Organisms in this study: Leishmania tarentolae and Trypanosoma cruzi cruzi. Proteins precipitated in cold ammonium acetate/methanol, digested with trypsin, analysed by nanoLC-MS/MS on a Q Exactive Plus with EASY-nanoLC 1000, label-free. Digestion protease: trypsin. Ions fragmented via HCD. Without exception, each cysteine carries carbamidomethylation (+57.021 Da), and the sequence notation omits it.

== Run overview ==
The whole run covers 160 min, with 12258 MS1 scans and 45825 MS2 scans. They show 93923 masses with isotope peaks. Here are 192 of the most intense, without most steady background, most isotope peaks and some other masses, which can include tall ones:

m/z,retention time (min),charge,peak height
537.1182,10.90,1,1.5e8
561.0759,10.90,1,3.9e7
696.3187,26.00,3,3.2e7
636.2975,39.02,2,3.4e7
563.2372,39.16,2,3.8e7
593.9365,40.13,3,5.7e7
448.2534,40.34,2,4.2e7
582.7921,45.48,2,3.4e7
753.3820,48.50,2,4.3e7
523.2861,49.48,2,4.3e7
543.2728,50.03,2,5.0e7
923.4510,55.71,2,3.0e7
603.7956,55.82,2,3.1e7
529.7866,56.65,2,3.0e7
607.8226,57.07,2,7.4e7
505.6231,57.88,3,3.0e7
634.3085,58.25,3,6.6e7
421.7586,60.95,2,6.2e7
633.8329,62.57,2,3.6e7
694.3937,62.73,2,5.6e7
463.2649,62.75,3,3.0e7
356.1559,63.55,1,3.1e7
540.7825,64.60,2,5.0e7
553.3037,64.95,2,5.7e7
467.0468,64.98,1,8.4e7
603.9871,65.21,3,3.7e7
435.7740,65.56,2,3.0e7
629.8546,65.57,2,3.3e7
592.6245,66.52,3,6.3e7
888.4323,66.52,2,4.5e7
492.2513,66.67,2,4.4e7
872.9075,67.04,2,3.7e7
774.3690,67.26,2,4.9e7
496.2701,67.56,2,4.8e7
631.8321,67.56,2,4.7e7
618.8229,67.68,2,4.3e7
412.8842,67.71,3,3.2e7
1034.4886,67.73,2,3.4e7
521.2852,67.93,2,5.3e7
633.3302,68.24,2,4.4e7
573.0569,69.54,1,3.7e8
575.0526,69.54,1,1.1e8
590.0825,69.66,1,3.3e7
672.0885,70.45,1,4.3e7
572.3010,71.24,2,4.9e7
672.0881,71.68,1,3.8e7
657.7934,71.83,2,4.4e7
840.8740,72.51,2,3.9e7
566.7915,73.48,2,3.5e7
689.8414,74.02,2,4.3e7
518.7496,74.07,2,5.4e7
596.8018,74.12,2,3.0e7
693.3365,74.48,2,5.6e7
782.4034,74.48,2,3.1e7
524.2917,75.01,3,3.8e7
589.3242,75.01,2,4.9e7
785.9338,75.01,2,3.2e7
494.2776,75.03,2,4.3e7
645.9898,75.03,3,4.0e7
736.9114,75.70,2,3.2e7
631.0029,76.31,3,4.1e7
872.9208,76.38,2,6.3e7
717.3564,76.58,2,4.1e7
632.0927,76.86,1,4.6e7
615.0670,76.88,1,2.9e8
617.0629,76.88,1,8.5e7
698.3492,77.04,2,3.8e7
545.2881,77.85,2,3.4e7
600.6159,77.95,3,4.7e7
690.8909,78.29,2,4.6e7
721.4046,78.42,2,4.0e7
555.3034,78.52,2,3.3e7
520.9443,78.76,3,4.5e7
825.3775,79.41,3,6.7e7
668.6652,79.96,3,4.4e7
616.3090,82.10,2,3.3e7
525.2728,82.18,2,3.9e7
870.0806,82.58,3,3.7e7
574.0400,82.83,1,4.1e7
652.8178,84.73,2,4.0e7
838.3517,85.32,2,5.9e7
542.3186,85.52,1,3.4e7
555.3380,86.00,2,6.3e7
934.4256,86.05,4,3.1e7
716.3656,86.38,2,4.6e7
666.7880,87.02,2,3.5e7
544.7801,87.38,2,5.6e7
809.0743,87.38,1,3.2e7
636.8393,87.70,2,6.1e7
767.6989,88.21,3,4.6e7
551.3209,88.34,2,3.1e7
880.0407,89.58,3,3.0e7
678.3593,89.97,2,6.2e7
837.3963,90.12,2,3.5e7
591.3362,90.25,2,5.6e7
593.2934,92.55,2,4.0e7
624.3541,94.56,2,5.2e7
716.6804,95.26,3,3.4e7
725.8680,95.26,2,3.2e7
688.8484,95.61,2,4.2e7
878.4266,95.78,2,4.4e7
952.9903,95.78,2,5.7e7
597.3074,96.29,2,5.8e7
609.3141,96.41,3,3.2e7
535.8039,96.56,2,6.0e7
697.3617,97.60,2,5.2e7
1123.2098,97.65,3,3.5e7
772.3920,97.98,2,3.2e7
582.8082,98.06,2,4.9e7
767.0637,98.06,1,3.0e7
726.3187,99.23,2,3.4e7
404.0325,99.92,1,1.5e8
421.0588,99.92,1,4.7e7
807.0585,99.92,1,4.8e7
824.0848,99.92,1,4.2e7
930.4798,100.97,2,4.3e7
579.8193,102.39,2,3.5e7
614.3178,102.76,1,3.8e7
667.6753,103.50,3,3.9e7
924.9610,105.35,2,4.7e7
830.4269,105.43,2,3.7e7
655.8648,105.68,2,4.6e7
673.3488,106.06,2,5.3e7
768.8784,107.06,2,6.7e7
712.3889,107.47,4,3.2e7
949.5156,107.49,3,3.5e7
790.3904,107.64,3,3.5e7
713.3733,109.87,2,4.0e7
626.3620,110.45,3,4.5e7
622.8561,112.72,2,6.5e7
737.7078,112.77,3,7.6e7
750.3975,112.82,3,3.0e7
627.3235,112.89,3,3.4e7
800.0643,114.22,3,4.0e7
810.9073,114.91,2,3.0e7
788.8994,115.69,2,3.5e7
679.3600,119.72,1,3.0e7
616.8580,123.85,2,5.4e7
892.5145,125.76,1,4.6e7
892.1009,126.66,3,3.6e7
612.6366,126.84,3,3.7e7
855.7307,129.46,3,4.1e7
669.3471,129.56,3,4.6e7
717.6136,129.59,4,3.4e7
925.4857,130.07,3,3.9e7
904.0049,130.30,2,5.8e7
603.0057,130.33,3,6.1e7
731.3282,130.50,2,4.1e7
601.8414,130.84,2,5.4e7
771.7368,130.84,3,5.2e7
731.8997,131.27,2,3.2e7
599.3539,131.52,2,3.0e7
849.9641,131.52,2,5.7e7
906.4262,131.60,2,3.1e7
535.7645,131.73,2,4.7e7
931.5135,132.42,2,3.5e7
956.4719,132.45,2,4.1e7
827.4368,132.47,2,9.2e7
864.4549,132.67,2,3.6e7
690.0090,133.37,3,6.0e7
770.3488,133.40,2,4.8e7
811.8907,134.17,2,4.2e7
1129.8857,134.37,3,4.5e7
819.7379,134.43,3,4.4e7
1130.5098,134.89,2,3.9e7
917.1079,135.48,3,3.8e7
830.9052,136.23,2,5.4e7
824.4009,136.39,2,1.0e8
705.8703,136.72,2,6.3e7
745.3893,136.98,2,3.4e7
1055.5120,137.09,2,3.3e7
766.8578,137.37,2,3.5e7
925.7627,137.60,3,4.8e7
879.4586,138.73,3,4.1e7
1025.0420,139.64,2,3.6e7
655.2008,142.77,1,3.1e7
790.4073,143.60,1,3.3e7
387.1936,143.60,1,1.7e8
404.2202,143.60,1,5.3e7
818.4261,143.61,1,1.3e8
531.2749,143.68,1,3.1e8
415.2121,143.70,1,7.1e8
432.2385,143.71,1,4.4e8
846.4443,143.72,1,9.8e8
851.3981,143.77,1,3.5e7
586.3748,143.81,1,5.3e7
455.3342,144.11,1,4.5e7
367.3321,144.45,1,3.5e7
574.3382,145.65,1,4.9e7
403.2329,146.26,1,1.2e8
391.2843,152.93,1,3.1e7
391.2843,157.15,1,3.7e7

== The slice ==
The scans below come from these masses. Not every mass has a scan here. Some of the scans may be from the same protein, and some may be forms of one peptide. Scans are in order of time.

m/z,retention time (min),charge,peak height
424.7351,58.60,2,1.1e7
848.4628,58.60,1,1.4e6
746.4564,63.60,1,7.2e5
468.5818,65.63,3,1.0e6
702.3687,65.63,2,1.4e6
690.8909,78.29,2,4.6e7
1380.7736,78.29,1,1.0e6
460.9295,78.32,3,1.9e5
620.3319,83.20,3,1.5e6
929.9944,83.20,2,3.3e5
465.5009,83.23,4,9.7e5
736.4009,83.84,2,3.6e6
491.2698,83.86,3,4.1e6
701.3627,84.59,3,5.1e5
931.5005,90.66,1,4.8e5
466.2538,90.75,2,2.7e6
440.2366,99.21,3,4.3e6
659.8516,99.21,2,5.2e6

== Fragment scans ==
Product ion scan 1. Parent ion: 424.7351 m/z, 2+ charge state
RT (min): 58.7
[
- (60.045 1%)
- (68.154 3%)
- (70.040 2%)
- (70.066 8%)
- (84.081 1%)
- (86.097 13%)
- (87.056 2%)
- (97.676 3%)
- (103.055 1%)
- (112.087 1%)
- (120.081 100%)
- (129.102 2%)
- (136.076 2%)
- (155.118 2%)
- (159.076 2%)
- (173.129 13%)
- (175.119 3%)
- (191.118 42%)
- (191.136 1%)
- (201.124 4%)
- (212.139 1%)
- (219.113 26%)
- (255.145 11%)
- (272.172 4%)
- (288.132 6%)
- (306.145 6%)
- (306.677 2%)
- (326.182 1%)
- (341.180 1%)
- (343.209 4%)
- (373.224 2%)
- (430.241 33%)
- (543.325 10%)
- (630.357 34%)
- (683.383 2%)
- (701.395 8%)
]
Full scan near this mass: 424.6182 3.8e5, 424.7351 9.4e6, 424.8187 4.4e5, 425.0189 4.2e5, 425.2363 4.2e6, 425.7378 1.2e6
Peptide: FASISAPR
How sure: very strong
Alternatives: nothing close
Source protein: GTP-binding protein-like protein (LtaPh_2602600, A0A640KJ98)
Explained peaks:
y1: 175.119
y2: 272.172
y3: 343.209
y4: 430.241
y5: 543.325
y6: 630.357
y7: 701.395
b2: 219.113
b3: 306.145
y2-NH3: 255.145
y3-NH3: 326.182
y6-H2O++: 306.677
y7-H2O: 683.383
b3-H2O: 288.132
a2: 191.118
internal-AS: 159.076
internal-SI-CO: 173.129
internal-SI: 201.124
imm(S): 60.045
imm(P): 70.066
imm(L/I): 86.097
imm(R-NH3): 112.087
imm(F): 120.081

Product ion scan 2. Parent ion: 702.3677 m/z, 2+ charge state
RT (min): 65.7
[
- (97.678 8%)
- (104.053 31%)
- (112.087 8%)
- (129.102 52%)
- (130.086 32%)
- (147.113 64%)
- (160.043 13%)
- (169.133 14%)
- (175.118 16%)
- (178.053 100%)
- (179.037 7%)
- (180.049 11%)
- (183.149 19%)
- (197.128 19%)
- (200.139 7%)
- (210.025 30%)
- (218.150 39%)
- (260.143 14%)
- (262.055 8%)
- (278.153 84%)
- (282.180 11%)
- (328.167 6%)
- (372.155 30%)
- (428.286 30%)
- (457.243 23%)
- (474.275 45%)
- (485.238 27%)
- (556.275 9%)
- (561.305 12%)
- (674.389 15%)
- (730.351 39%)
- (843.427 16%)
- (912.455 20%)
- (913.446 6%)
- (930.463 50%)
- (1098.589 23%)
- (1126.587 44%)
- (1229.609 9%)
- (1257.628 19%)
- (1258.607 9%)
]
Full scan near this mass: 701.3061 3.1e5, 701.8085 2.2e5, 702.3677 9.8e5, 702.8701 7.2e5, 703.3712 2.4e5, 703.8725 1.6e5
Peptide: SGSRLNDISPVMK
How sure: strong
Alternatives: nothing close
Source protein: GTP-binding protein-like protein (LtaPh_2602600, A0A640KJ98)
Explained peaks:
y1: 147.113
y2: 278.153
y4: 474.275
y5: 561.305
y6: 674.389
b7: 730.351
b8: 843.427
b9: 930.463
b11: 1126.587
b12: 1257.628
y1-H2O: 129.102
y1-NH3: 130.086
y2-H2O: 260.143
y4-NH3: 457.243
b9-H2O: 912.455
b9-NH3: 913.446
a11: 1098.589
internal-PV-CO: 169.133
internal-PV: 197.128
internal-PVM: 328.167
imm(M): 104.053
imm(R-NH3): 112.087

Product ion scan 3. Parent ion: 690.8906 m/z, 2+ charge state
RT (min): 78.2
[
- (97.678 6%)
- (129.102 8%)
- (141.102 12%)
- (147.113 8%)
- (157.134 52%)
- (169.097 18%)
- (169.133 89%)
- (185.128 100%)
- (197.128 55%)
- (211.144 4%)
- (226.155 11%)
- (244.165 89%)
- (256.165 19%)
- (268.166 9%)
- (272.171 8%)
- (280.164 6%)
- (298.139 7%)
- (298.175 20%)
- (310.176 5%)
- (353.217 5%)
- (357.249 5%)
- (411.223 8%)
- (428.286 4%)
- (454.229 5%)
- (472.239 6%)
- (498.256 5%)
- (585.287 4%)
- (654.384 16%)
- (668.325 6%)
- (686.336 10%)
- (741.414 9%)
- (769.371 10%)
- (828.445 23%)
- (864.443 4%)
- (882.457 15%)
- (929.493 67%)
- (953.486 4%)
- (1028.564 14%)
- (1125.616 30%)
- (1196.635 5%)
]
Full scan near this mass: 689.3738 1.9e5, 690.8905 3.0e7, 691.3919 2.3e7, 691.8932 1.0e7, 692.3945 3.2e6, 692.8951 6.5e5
Peptide: ALAPVTSSPEAIPK
How sure: very strong
Alternatives: nothing close
Source protein: GTP-binding protein-like protein (LtaPh_2602600, A0A640KJ98)
Explained peaks:
y1: 147.113
y2: 244.165
y3: 357.249
y4: 428.286
y6: 654.384
y7: 741.414
y8: 828.445
y9: 929.493
y10: 1028.564
y11: 1125.616
b2: 185.128
b3: 256.165
b4: 353.217
b10: 953.486
y1-H2O: 129.102
y2-H2O: 226.155
a2: 157.134
internal-AP-CO: 141.102
internal-AP: 169.097
internal-PV-CO: 169.133
internal-PV: 197.128
internal-IP: 211.144
internal-APV: 268.166
internal-PVT-H2O: 280.164
internal-PEA: 298.139
internal-PVT: 298.175
internal-PEAI: 411.223
internal-PVTSS: 472.239

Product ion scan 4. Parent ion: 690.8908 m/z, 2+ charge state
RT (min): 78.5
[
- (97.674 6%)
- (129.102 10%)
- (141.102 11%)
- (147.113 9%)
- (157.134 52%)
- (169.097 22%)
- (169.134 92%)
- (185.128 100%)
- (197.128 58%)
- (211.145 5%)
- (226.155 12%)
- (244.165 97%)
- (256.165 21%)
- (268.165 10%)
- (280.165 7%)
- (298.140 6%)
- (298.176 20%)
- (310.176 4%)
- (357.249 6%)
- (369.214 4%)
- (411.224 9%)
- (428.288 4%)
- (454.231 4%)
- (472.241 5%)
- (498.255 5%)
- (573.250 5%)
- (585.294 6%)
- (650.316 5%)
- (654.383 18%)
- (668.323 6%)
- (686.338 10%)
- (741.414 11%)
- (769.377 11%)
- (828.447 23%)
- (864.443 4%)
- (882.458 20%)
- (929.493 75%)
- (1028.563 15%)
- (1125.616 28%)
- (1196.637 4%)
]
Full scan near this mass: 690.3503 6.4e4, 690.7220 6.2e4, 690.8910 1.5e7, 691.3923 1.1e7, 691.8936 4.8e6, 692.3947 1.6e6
Same precursor as scan 3 and at about the same time. Recurring here: scan 3's y3, y4, y6, y7, y8, y9, y10 and y11.
Peptide: ALAPVTSSPEAIPK
How sure: very strong
Alternatives: nothing close
Source protein: GTP-binding protein-like protein (LtaPh_2602600, A0A640KJ98)
Explained peaks:
y1: 147.113
y2: 244.165
y3: 357.249
y4: 428.288
y6: 654.383
y7: 741.414
y8: 828.447
y9: 929.493
y10: 1028.563
y11: 1125.616
b2: 185.128
b3: 256.165
y1-H2O: 129.102
y2-H2O: 226.155
a2: 157.134
internal-AP-CO: 141.102
internal-AP: 169.097
internal-PV-CO: 169.134
internal-PV: 197.128
internal-IP: 211.145
internal-APV: 268.165
internal-PVT-H2O: 280.165
internal-PEA: 298.140
internal-PVT: 298.176
internal-APVT: 369.214
internal-PEAI: 411.224
internal-PVTSS: 472.241

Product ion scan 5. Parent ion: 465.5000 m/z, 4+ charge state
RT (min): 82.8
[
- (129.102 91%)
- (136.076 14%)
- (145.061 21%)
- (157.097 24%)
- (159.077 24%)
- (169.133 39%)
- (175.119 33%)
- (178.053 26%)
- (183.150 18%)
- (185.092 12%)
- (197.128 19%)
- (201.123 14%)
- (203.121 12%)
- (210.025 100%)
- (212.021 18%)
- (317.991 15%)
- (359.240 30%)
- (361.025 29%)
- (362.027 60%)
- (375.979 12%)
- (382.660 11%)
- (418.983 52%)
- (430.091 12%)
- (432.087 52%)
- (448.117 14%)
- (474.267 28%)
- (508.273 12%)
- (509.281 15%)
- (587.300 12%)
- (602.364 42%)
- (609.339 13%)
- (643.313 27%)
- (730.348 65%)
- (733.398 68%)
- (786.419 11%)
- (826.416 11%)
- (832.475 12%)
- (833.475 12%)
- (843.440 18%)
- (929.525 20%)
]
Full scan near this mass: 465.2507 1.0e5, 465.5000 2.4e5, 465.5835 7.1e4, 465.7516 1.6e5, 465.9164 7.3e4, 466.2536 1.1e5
Against scan 2, the neutral mass is about 455.25 Da heavier. The peaks in common include that scan's b7 and b8. Moved by the same mass: that scan's y1 to 602.364 (y5 here), y2 to 733.398 (y6 here), y4 to 929.525 (y8 here).
Peptide: SGSRLNDISPVMKDAIR
How sure: very strong
Alternatives: nothing close
Source protein: GTP-binding protein-like protein (LtaPh_2602600, A0A640KJ98)
Explained peaks:
y1: 175.119
y3: 359.240
y4: 474.267
y5: 602.364
y6: 733.398
y7: 832.475
y8: 929.525
b2: 145.061
b7: 730.348
b8: 843.440
b8-NH3: 826.416
y7 M+1: 833.475

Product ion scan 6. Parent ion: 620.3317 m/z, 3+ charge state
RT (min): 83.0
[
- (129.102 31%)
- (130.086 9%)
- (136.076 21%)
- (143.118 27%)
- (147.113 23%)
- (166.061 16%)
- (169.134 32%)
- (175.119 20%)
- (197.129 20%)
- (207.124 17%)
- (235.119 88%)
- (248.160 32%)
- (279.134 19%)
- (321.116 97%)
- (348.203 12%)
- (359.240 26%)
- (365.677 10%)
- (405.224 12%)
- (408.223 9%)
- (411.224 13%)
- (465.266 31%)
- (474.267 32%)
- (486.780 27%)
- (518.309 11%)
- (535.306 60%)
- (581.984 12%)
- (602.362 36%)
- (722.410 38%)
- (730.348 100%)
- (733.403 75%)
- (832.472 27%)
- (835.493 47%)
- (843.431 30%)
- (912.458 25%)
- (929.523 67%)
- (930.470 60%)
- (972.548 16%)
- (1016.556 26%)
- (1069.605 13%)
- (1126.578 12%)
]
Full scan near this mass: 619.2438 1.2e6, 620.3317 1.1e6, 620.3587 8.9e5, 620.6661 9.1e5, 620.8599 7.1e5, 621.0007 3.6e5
Same neutral mass as scan 5, at another charge and at about the same time. Shared peaks include scan 5's b8, y1, y3, y4, y5, y6, y7 and y8.
Peptide: SGSRLNDISPVMKDAIR
How sure: very strong
Alternatives: nothing close
Source protein: GTP-binding protein-like protein (LtaPh_2602600, A0A640KJ98)
Explained peaks:
y1: 175.119
y3: 359.240
y4: 474.267
y5: 602.362
y6: 733.403
y7: 832.472
y8: 929.523
y8++: 465.266
y9: 1016.556
b7: 730.348
b7++: 365.677
b8: 843.431
b9: 930.470
b11: 1126.578
y7-NH3++: 408.223
b9-H2O: 912.458
internal-PV-CO: 169.134
internal-PV: 197.129
Another precursor seems to contribute: GLPHITPIYTK, 2+, precursor 620.36. Ions: y1 147.113, y2 248.160, b4 405.224, y3 411.224, b5 518.309, y6 722.410, y7 835.493, y8 972.548, y9 1069.605

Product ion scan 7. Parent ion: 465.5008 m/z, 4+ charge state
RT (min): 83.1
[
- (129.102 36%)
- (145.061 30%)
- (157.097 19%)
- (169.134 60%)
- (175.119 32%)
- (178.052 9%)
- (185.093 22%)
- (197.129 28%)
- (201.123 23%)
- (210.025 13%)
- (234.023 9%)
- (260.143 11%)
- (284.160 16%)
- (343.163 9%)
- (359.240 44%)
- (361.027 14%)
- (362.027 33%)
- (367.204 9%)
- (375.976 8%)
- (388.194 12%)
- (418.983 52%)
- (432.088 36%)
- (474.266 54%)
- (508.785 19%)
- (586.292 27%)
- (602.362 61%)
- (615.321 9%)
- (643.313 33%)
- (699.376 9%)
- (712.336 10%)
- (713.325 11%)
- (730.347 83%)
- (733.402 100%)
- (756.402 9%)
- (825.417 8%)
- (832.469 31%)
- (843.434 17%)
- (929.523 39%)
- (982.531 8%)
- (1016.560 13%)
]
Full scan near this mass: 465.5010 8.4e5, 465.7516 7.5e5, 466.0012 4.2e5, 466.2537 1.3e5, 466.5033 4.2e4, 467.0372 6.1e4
The same neutral mass as scan 6, in a different charge state and at about the same time. Shared peaks include scan 6's y1, y3, y4, y5, y6, y7, y8 and y9.
Peptide: SGSRLNDISPVMKDAIR
How sure: very strong
Alternatives: nothing close
Source protein: GTP-binding protein-like protein (LtaPh_2602600, A0A640KJ98)
Explained peaks:
y1: 175.119
y3: 359.240
y4: 474.266
y5: 602.362
y6: 733.402
y6++: 367.204
y7: 832.469
y8: 929.523
y9: 1016.560
y9++: 508.785
b2: 145.061
b4: 388.194
b6: 615.321
b7: 730.347
b8: 843.434
b7-H2O: 712.336
b7-NH3: 713.325
b8-H2O: 825.417
internal-SP-CO: 157.097
internal-PV-CO: 169.134
internal-SP: 185.093
internal-PV: 197.129
internal-IS: 201.123
internal-MK: 260.143
internal-SPV: 284.160
internal-LND: 343.163

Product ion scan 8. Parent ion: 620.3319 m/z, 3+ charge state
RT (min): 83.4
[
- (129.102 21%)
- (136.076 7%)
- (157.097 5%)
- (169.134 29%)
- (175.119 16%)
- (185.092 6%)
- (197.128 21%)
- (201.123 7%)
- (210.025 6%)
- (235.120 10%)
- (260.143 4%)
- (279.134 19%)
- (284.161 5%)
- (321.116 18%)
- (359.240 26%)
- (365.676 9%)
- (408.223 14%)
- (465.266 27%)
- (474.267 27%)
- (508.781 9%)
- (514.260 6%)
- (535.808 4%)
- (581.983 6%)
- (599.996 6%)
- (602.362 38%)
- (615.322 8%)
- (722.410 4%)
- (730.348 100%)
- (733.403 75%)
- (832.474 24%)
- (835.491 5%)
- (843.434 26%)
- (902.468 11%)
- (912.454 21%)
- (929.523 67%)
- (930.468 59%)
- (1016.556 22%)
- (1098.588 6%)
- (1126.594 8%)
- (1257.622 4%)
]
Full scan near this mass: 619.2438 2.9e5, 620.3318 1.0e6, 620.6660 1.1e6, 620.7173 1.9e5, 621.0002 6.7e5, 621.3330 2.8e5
The same neutral mass as scan 7, in a different charge state and at about the same time. The peaks in common include that scan's y3, y4, y5, y6, y7, y8, y9 and y9++.
Peptide: SGSRLNDISPVMKDAIR
How sure: very strong
Alternatives: nothing close
Source protein: GTP-binding protein-like protein (LtaPh_2602600, A0A640KJ98)
Explained peaks:
y1: 175.119
y3: 359.240
y4: 474.267
y5: 602.362
y6: 733.403
y7: 832.474
y8: 929.523
y8++: 465.266
y9: 1016.556
y9++: 508.781
b6: 615.322
b7: 730.348
b7++: 365.676
b8: 843.434
b9: 930.468
b10++: 514.260
b11: 1126.594
b12: 1257.622
y7-NH3++: 408.223
b9-H2O: 912.454
a9: 902.468
a11: 1098.588
internal-SP-CO: 157.097
internal-PV-CO: 169.134
internal-SP: 185.092
internal-PV: 197.128
internal-IS: 201.123
internal-MK: 260.143
internal-SPV: 284.161

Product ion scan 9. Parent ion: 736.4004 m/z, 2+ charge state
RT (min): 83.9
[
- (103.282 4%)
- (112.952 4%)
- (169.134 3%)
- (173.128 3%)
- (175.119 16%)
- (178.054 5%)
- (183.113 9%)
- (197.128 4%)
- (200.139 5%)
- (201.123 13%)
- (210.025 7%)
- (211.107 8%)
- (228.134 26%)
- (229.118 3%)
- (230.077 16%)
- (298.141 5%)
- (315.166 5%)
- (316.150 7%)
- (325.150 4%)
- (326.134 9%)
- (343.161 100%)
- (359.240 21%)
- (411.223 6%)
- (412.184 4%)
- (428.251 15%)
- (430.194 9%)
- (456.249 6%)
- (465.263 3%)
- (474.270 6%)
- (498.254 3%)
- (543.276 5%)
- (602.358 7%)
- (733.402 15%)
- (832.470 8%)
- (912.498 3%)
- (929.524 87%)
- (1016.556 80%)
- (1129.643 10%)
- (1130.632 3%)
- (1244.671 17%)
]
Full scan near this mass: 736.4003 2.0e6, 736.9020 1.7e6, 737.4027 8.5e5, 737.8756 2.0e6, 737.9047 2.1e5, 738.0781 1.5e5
Compared with scan 5, the neutral mass is about 387.18 Da lighter. Shared peaks include scan 5's y1, y3, y4, y5, y6, y7 and y8. Moved by the same mass: scan 5's b7 to 343.161 (b3 here), b8 to 456.249 (b4 here).
Peptide: LNDISPVMKDAIR
How sure: very strong
Alternatives: nothing close
Source protein: GTP-binding protein-like protein (LtaPh_2602600, A0A640KJ98)
Explained peaks:
y1: 175.119
y3: 359.240
y4: 474.270
y5: 602.358
y6: 733.402
y7: 832.470
y8: 929.524
y8++: 465.263
y9: 1016.556
y10: 1129.643
y11: 1244.671
b2: 228.134
b3: 343.161
b4: 456.249
b5: 543.276
y8-NH3: 912.498
b2-NH3: 211.107
b3-H2O: 325.150
b3-NH3: 326.134
a2: 200.139
a3: 315.166
a4: 428.251
internal-PV-CO: 169.134
internal-IS-CO: 173.128
internal-IS-H2O: 183.113
internal-PV: 197.128
internal-IS: 201.123
internal-DI: 229.118
internal-ND: 230.077
internal-DIS-H2O: 298.141
internal-DIS: 316.150
internal-NDIS: 430.194

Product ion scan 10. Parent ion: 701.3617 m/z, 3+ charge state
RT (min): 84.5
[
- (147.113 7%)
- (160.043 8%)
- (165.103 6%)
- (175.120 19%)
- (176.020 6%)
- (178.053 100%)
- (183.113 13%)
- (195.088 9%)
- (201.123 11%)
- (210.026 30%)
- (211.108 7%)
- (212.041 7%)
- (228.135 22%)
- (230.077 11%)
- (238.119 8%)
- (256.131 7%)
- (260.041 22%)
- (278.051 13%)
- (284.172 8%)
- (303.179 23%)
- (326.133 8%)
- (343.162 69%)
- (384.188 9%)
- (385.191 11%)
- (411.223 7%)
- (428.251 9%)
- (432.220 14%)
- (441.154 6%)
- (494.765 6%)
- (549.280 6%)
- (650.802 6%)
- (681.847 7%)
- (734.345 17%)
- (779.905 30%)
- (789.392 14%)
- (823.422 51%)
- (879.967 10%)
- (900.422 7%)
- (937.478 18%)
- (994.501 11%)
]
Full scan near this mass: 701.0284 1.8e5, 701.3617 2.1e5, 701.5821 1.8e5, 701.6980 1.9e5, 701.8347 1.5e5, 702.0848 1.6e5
Peptide: LNDISPVMKDAIRTDEQR via the M+1 peak
How sure: very strong
Alternatives: nothing close
Source protein: GTP-binding protein-like protein (LtaPh_2602600, A0A640KJ98)
Explained peaks:
y1: 175.120
y2: 303.179
y3: 432.220
y8++: 494.765
y11++: 681.847
y13++: 779.905
y14++: 823.422
y15++: 879.967
y16++: 937.478
y17++: 994.501
b2: 228.135
b3: 343.162
b2-NH3: 211.108
b3-NH3: 326.133
internal-IS-H2O: 183.113
internal-IS: 201.123
internal-ND: 230.077
internal-KDAI: 428.251

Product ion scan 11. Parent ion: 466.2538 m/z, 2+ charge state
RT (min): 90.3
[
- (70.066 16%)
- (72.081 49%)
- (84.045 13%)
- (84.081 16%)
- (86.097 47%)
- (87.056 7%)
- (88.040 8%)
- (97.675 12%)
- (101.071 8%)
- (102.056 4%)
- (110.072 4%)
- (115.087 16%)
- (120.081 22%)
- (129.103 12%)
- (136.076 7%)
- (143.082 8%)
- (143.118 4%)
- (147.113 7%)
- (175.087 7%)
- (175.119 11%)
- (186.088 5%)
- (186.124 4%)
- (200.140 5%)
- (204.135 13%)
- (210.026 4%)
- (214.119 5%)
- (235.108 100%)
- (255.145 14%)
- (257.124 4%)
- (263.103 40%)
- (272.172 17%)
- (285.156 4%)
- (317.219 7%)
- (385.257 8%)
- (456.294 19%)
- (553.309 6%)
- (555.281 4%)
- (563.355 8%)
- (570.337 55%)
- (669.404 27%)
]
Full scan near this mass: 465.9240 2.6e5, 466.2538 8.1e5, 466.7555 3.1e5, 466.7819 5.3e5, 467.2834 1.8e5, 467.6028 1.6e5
Peptide: DFVNALPR
How sure: very strong
Alternatives: nothing close
Source protein: GTP-binding protein-like protein (LtaPh_2602600, A0A640KJ98)
Explained peaks:
y1: 175.119
y2: 272.172
y3: 385.257
y4: 456.294
y5: 570.337
y6: 669.404
b2: 263.103
y2-NH3: 255.145
y5-NH3: 553.309
a1: 88.040
a2: 235.108
internal-NA: 186.088
internal-VN-CO: 186.124
internal-VN: 214.119
internal-VNA: 285.156
imm(P): 70.066
imm(V): 72.081
imm(L/I): 86.097
imm(N): 87.056
imm(F): 120.081

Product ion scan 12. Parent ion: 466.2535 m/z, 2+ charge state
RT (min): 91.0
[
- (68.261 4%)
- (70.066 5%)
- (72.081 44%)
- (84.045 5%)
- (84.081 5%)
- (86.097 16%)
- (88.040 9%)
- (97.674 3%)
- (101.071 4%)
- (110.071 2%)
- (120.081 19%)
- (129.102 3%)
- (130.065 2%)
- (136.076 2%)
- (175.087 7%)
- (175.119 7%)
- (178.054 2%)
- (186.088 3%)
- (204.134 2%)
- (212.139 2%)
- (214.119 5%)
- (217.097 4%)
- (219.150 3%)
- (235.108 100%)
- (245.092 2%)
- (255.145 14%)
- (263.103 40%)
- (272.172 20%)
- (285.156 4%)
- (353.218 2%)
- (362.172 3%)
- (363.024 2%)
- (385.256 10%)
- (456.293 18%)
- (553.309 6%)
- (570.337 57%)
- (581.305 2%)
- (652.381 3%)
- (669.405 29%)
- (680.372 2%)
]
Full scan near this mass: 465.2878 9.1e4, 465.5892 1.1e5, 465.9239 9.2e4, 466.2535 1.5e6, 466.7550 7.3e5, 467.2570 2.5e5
Same precursor as scan 11. Shared peaks include that scan's b2, y1, y2, y3, y4, y5 and y6.
Peptide: DFVNALPR
How sure: very strong
Alternatives: nothing close
Source protein: GTP-binding protein-like protein (LtaPh_2602600, A0A640KJ98)
Explained peaks:
y1: 175.119
y2: 272.172
y3: 385.256
y4: 456.293
y5: 570.337
y6: 669.405
b2: 263.103
b3: 362.172
y2-NH3: 255.145
y5-NH3: 553.309
y6-NH3: 652.381
b2-H2O: 245.092
a1: 88.040
a2: 235.108
internal-NA: 186.088
internal-VN: 214.119
internal-VNA: 285.156
imm(P): 70.066
imm(V): 72.081
imm(L/I): 86.097
imm(F): 120.081

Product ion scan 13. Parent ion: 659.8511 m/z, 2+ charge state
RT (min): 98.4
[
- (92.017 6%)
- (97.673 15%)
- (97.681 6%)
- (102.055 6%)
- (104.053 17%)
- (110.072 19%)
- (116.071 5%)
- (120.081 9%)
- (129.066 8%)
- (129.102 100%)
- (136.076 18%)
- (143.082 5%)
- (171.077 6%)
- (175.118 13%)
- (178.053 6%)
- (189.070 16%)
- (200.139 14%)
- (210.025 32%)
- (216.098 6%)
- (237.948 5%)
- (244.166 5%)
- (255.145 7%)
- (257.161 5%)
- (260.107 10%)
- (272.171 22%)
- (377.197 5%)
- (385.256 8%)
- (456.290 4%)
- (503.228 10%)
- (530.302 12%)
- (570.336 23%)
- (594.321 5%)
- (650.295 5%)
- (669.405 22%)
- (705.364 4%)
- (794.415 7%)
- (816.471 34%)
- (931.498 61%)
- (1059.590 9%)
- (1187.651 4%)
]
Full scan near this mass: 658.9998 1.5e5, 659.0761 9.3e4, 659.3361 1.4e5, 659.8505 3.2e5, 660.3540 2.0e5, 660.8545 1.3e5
Relative to scan 11, this peptide measures about 387.19 Da heavier. Recurring here: scan 11's y1, y2, y3, y4, y5 and y6. Shifted by that mass: scan 11's b2 to 650.295 (b6 here).
Peptide: MGAKDFVNALPR
How sure: very strong
Alternatives: nothing close
Source protein: GTP-binding protein-like protein (LtaPh_2602600, A0A640KJ98)
Explained peaks:
y1: 175.118
y2: 272.171
y3: 385.256
y4: 456.290
y5: 570.336
y6: 669.405
y7: 816.471
y8: 931.498
y9: 1059.590
y9++: 530.302
y11: 1187.651
y11++: 594.321
b2: 189.070
b3: 260.107
b5: 503.228
b6: 650.295
y2-NH3: 255.145
internal-GA: 129.066
internal-AK: 200.139
internal-GAK: 257.161
imm(M): 104.053
imm(F): 120.081

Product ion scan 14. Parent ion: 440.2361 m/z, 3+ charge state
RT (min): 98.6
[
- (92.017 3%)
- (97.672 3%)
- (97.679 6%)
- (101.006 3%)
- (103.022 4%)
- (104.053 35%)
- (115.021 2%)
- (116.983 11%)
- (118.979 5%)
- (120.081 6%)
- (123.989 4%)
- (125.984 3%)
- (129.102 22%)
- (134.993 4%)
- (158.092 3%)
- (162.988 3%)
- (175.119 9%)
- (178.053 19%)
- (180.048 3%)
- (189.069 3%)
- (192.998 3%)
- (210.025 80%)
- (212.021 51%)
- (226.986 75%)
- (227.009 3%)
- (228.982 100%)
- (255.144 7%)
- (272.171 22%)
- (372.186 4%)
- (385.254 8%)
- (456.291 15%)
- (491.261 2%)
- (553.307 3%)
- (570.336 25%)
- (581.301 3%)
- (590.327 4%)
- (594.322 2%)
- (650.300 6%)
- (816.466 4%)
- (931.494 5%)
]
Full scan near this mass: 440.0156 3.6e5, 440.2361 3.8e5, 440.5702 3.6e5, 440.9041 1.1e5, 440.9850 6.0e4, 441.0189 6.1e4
The same neutral mass as scan 13, in a different charge state and at about the same time. Recurring here: scan 13's y1, y2, y3, y4, y5, y7, y8 and y11++.
Peptide: MGAKDFVNALPR
How sure: very strong
Alternatives: nothing close
Source protein: GTP-binding protein-like protein (LtaPh_2602600, A0A640KJ98)
Explained peaks:
y1: 175.119
y2: 272.171
y3: 385.254
y4: 456.291
y5: 570.336
y7: 816.466
y8: 931.494
y11++: 594.322
b2: 189.069
b6: 650.300
y1-NH3: 158.092
y2-NH3: 255.144
y5-NH3: 553.307
internal-GAKD: 372.186
imm(M): 104.053
imm(F): 120.081

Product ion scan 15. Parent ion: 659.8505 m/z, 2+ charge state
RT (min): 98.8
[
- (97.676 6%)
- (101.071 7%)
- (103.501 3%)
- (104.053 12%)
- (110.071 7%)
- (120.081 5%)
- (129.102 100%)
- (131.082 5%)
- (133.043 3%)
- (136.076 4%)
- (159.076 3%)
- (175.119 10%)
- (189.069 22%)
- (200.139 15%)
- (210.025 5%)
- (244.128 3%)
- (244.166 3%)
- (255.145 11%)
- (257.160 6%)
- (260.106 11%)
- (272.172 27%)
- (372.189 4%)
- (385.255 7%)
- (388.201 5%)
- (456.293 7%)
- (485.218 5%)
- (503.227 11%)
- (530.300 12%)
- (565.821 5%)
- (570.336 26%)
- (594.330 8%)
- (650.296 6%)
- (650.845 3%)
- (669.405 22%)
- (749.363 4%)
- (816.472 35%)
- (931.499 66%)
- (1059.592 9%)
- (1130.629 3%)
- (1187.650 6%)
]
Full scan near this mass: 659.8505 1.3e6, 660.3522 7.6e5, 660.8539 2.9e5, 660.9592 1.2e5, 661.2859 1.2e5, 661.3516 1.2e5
The same neutral mass as scan 14, at another charge and at about the same time. The peaks in common include that scan's y1, y2, y3, y4, y5, y7, y8 and y11++.
Peptide: MGAKDFVNALPR
How sure: very strong
Alternatives: nothing close
Source protein: GTP-binding protein-like protein (LtaPh_2602600, A0A640KJ98)
Explained peaks:
y1: 175.119
y2: 272.172
y3: 385.255
y4: 456.293
y5: 570.336
y6: 669.405
y7: 816.472
y8: 931.499
y9: 1059.592
y9++: 530.300
y10: 1130.629
y10++: 565.821
y11: 1187.650
y11++: 594.330
b2: 189.069
b3: 260.106
b4: 388.201
b5: 503.227
b6: 650.296
b7: 749.363
y2-NH3: 255.145
b5-H2O: 485.218
parent-H2O++: 650.845
internal-AK: 200.139
internal-KD: 244.128
internal-GAK: 257.160
internal-GAKD: 372.189
imm(M): 104.053
imm(F): 120.081

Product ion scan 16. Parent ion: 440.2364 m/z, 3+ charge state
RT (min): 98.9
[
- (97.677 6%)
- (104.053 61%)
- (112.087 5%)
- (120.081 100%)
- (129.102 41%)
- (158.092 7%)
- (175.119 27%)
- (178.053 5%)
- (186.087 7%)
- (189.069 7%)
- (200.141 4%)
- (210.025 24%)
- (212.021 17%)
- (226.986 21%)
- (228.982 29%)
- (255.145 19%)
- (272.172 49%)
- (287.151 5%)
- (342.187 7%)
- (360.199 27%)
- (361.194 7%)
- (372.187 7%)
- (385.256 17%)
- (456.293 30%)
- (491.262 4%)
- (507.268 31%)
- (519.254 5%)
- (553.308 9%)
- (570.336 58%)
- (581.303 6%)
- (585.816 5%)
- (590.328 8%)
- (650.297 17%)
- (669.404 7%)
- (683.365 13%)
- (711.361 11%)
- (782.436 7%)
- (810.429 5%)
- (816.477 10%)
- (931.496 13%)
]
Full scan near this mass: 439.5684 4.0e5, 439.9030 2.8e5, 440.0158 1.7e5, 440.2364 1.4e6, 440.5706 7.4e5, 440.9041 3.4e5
Same neutral mass as scan 13, in a different charge state and at about the same time. Recurring here: that scan's y1, y2, y3, y4, y5, y6, y7 and y8.
Peptide: MGAKDFVNALPR
How sure: very strong
Alternatives: nothing close
Source protein: GTP-binding protein-like protein (LtaPh_2602600, A0A640KJ98)
Explained peaks:
y1: 175.119
y2: 272.172
y3: 385.256
y4: 456.293
y5: 570.336
y6: 669.404
y7: 816.477
y8: 931.496
b2: 189.069
b6: 650.297
y1-NH3: 158.092
y2-NH3: 255.145
y5-NH3: 553.308
y11-NH3++: 585.816
internal-NA: 186.087
internal-AK: 200.141
internal-GAKD: 372.187
imm(M): 104.053
imm(R-NH3): 112.087
imm(F): 120.081
Another precursor seems to contribute: FFRPYVFGQR, 3+, precursor 439.57. Ions: y3 360.199, y4 507.268, b5 711.361, b6 810.429

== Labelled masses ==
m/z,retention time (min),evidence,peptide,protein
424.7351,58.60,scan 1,FASISAPR,GTP-binding protein-like protein (A0A640KJ98)
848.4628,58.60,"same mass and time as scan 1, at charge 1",FASISAPR,GTP-binding protein-like protein (A0A640KJ98)
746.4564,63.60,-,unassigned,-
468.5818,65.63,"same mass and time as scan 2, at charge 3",SGSRLNDISPVMK,GTP-binding protein-like protein (A0A640KJ98)
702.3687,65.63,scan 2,SGSRLNDISPVMK,GTP-binding protein-like protein (A0A640KJ98)
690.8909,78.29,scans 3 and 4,ALAPVTSSPEAIPK,GTP-binding protein-like protein (A0A640KJ98)
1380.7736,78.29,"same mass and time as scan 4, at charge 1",ALAPVTSSPEAIPK,GTP-binding protein-like protein (A0A640KJ98)
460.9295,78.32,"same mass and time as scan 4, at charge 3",ALAPVTSSPEAIPK,GTP-binding protein-like protein (A0A640KJ98)
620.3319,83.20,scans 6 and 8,SGSRLNDISPVMKDAIR,GTP-binding protein-like protein (A0A640KJ98)
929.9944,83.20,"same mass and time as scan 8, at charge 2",SGSRLNDISPVMKDAIR,GTP-binding protein-like protein (A0A640KJ98)
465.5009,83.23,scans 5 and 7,SGSRLNDISPVMKDAIR,GTP-binding protein-like protein (A0A640KJ98)
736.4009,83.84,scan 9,LNDISPVMKDAIR,GTP-binding protein-like protein (A0A640KJ98)
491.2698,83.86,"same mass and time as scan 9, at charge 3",LNDISPVMKDAIR,GTP-binding protein-like protein (A0A640KJ98)
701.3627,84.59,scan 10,LNDISPVMKDAIRTDEQR via the M+1 peak,GTP-binding protein-like protein (A0A640KJ98)
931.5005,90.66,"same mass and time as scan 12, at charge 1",DFVNALPR,GTP-binding protein-like protein (A0A640KJ98)
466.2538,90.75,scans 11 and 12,DFVNALPR,GTP-binding protein-like protein (A0A640KJ98)
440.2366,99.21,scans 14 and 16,MGAKDFVNALPR,GTP-binding protein-like protein (A0A640KJ98)
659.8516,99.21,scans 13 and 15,MGAKDFVNALPR,GTP-binding protein-like protein (A0A640KJ98)

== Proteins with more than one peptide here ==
- Scans 1, 2, 3, 4, 5, 6, 7, 8, 9, 10, 11, 12, 13, 14, 15 and 16: 8 peptides of GTP-binding protein-like protein (LtaPh_2602600, A0A640KJ98). These scans cover residues 45-78 and 97-118 of its 604 residues.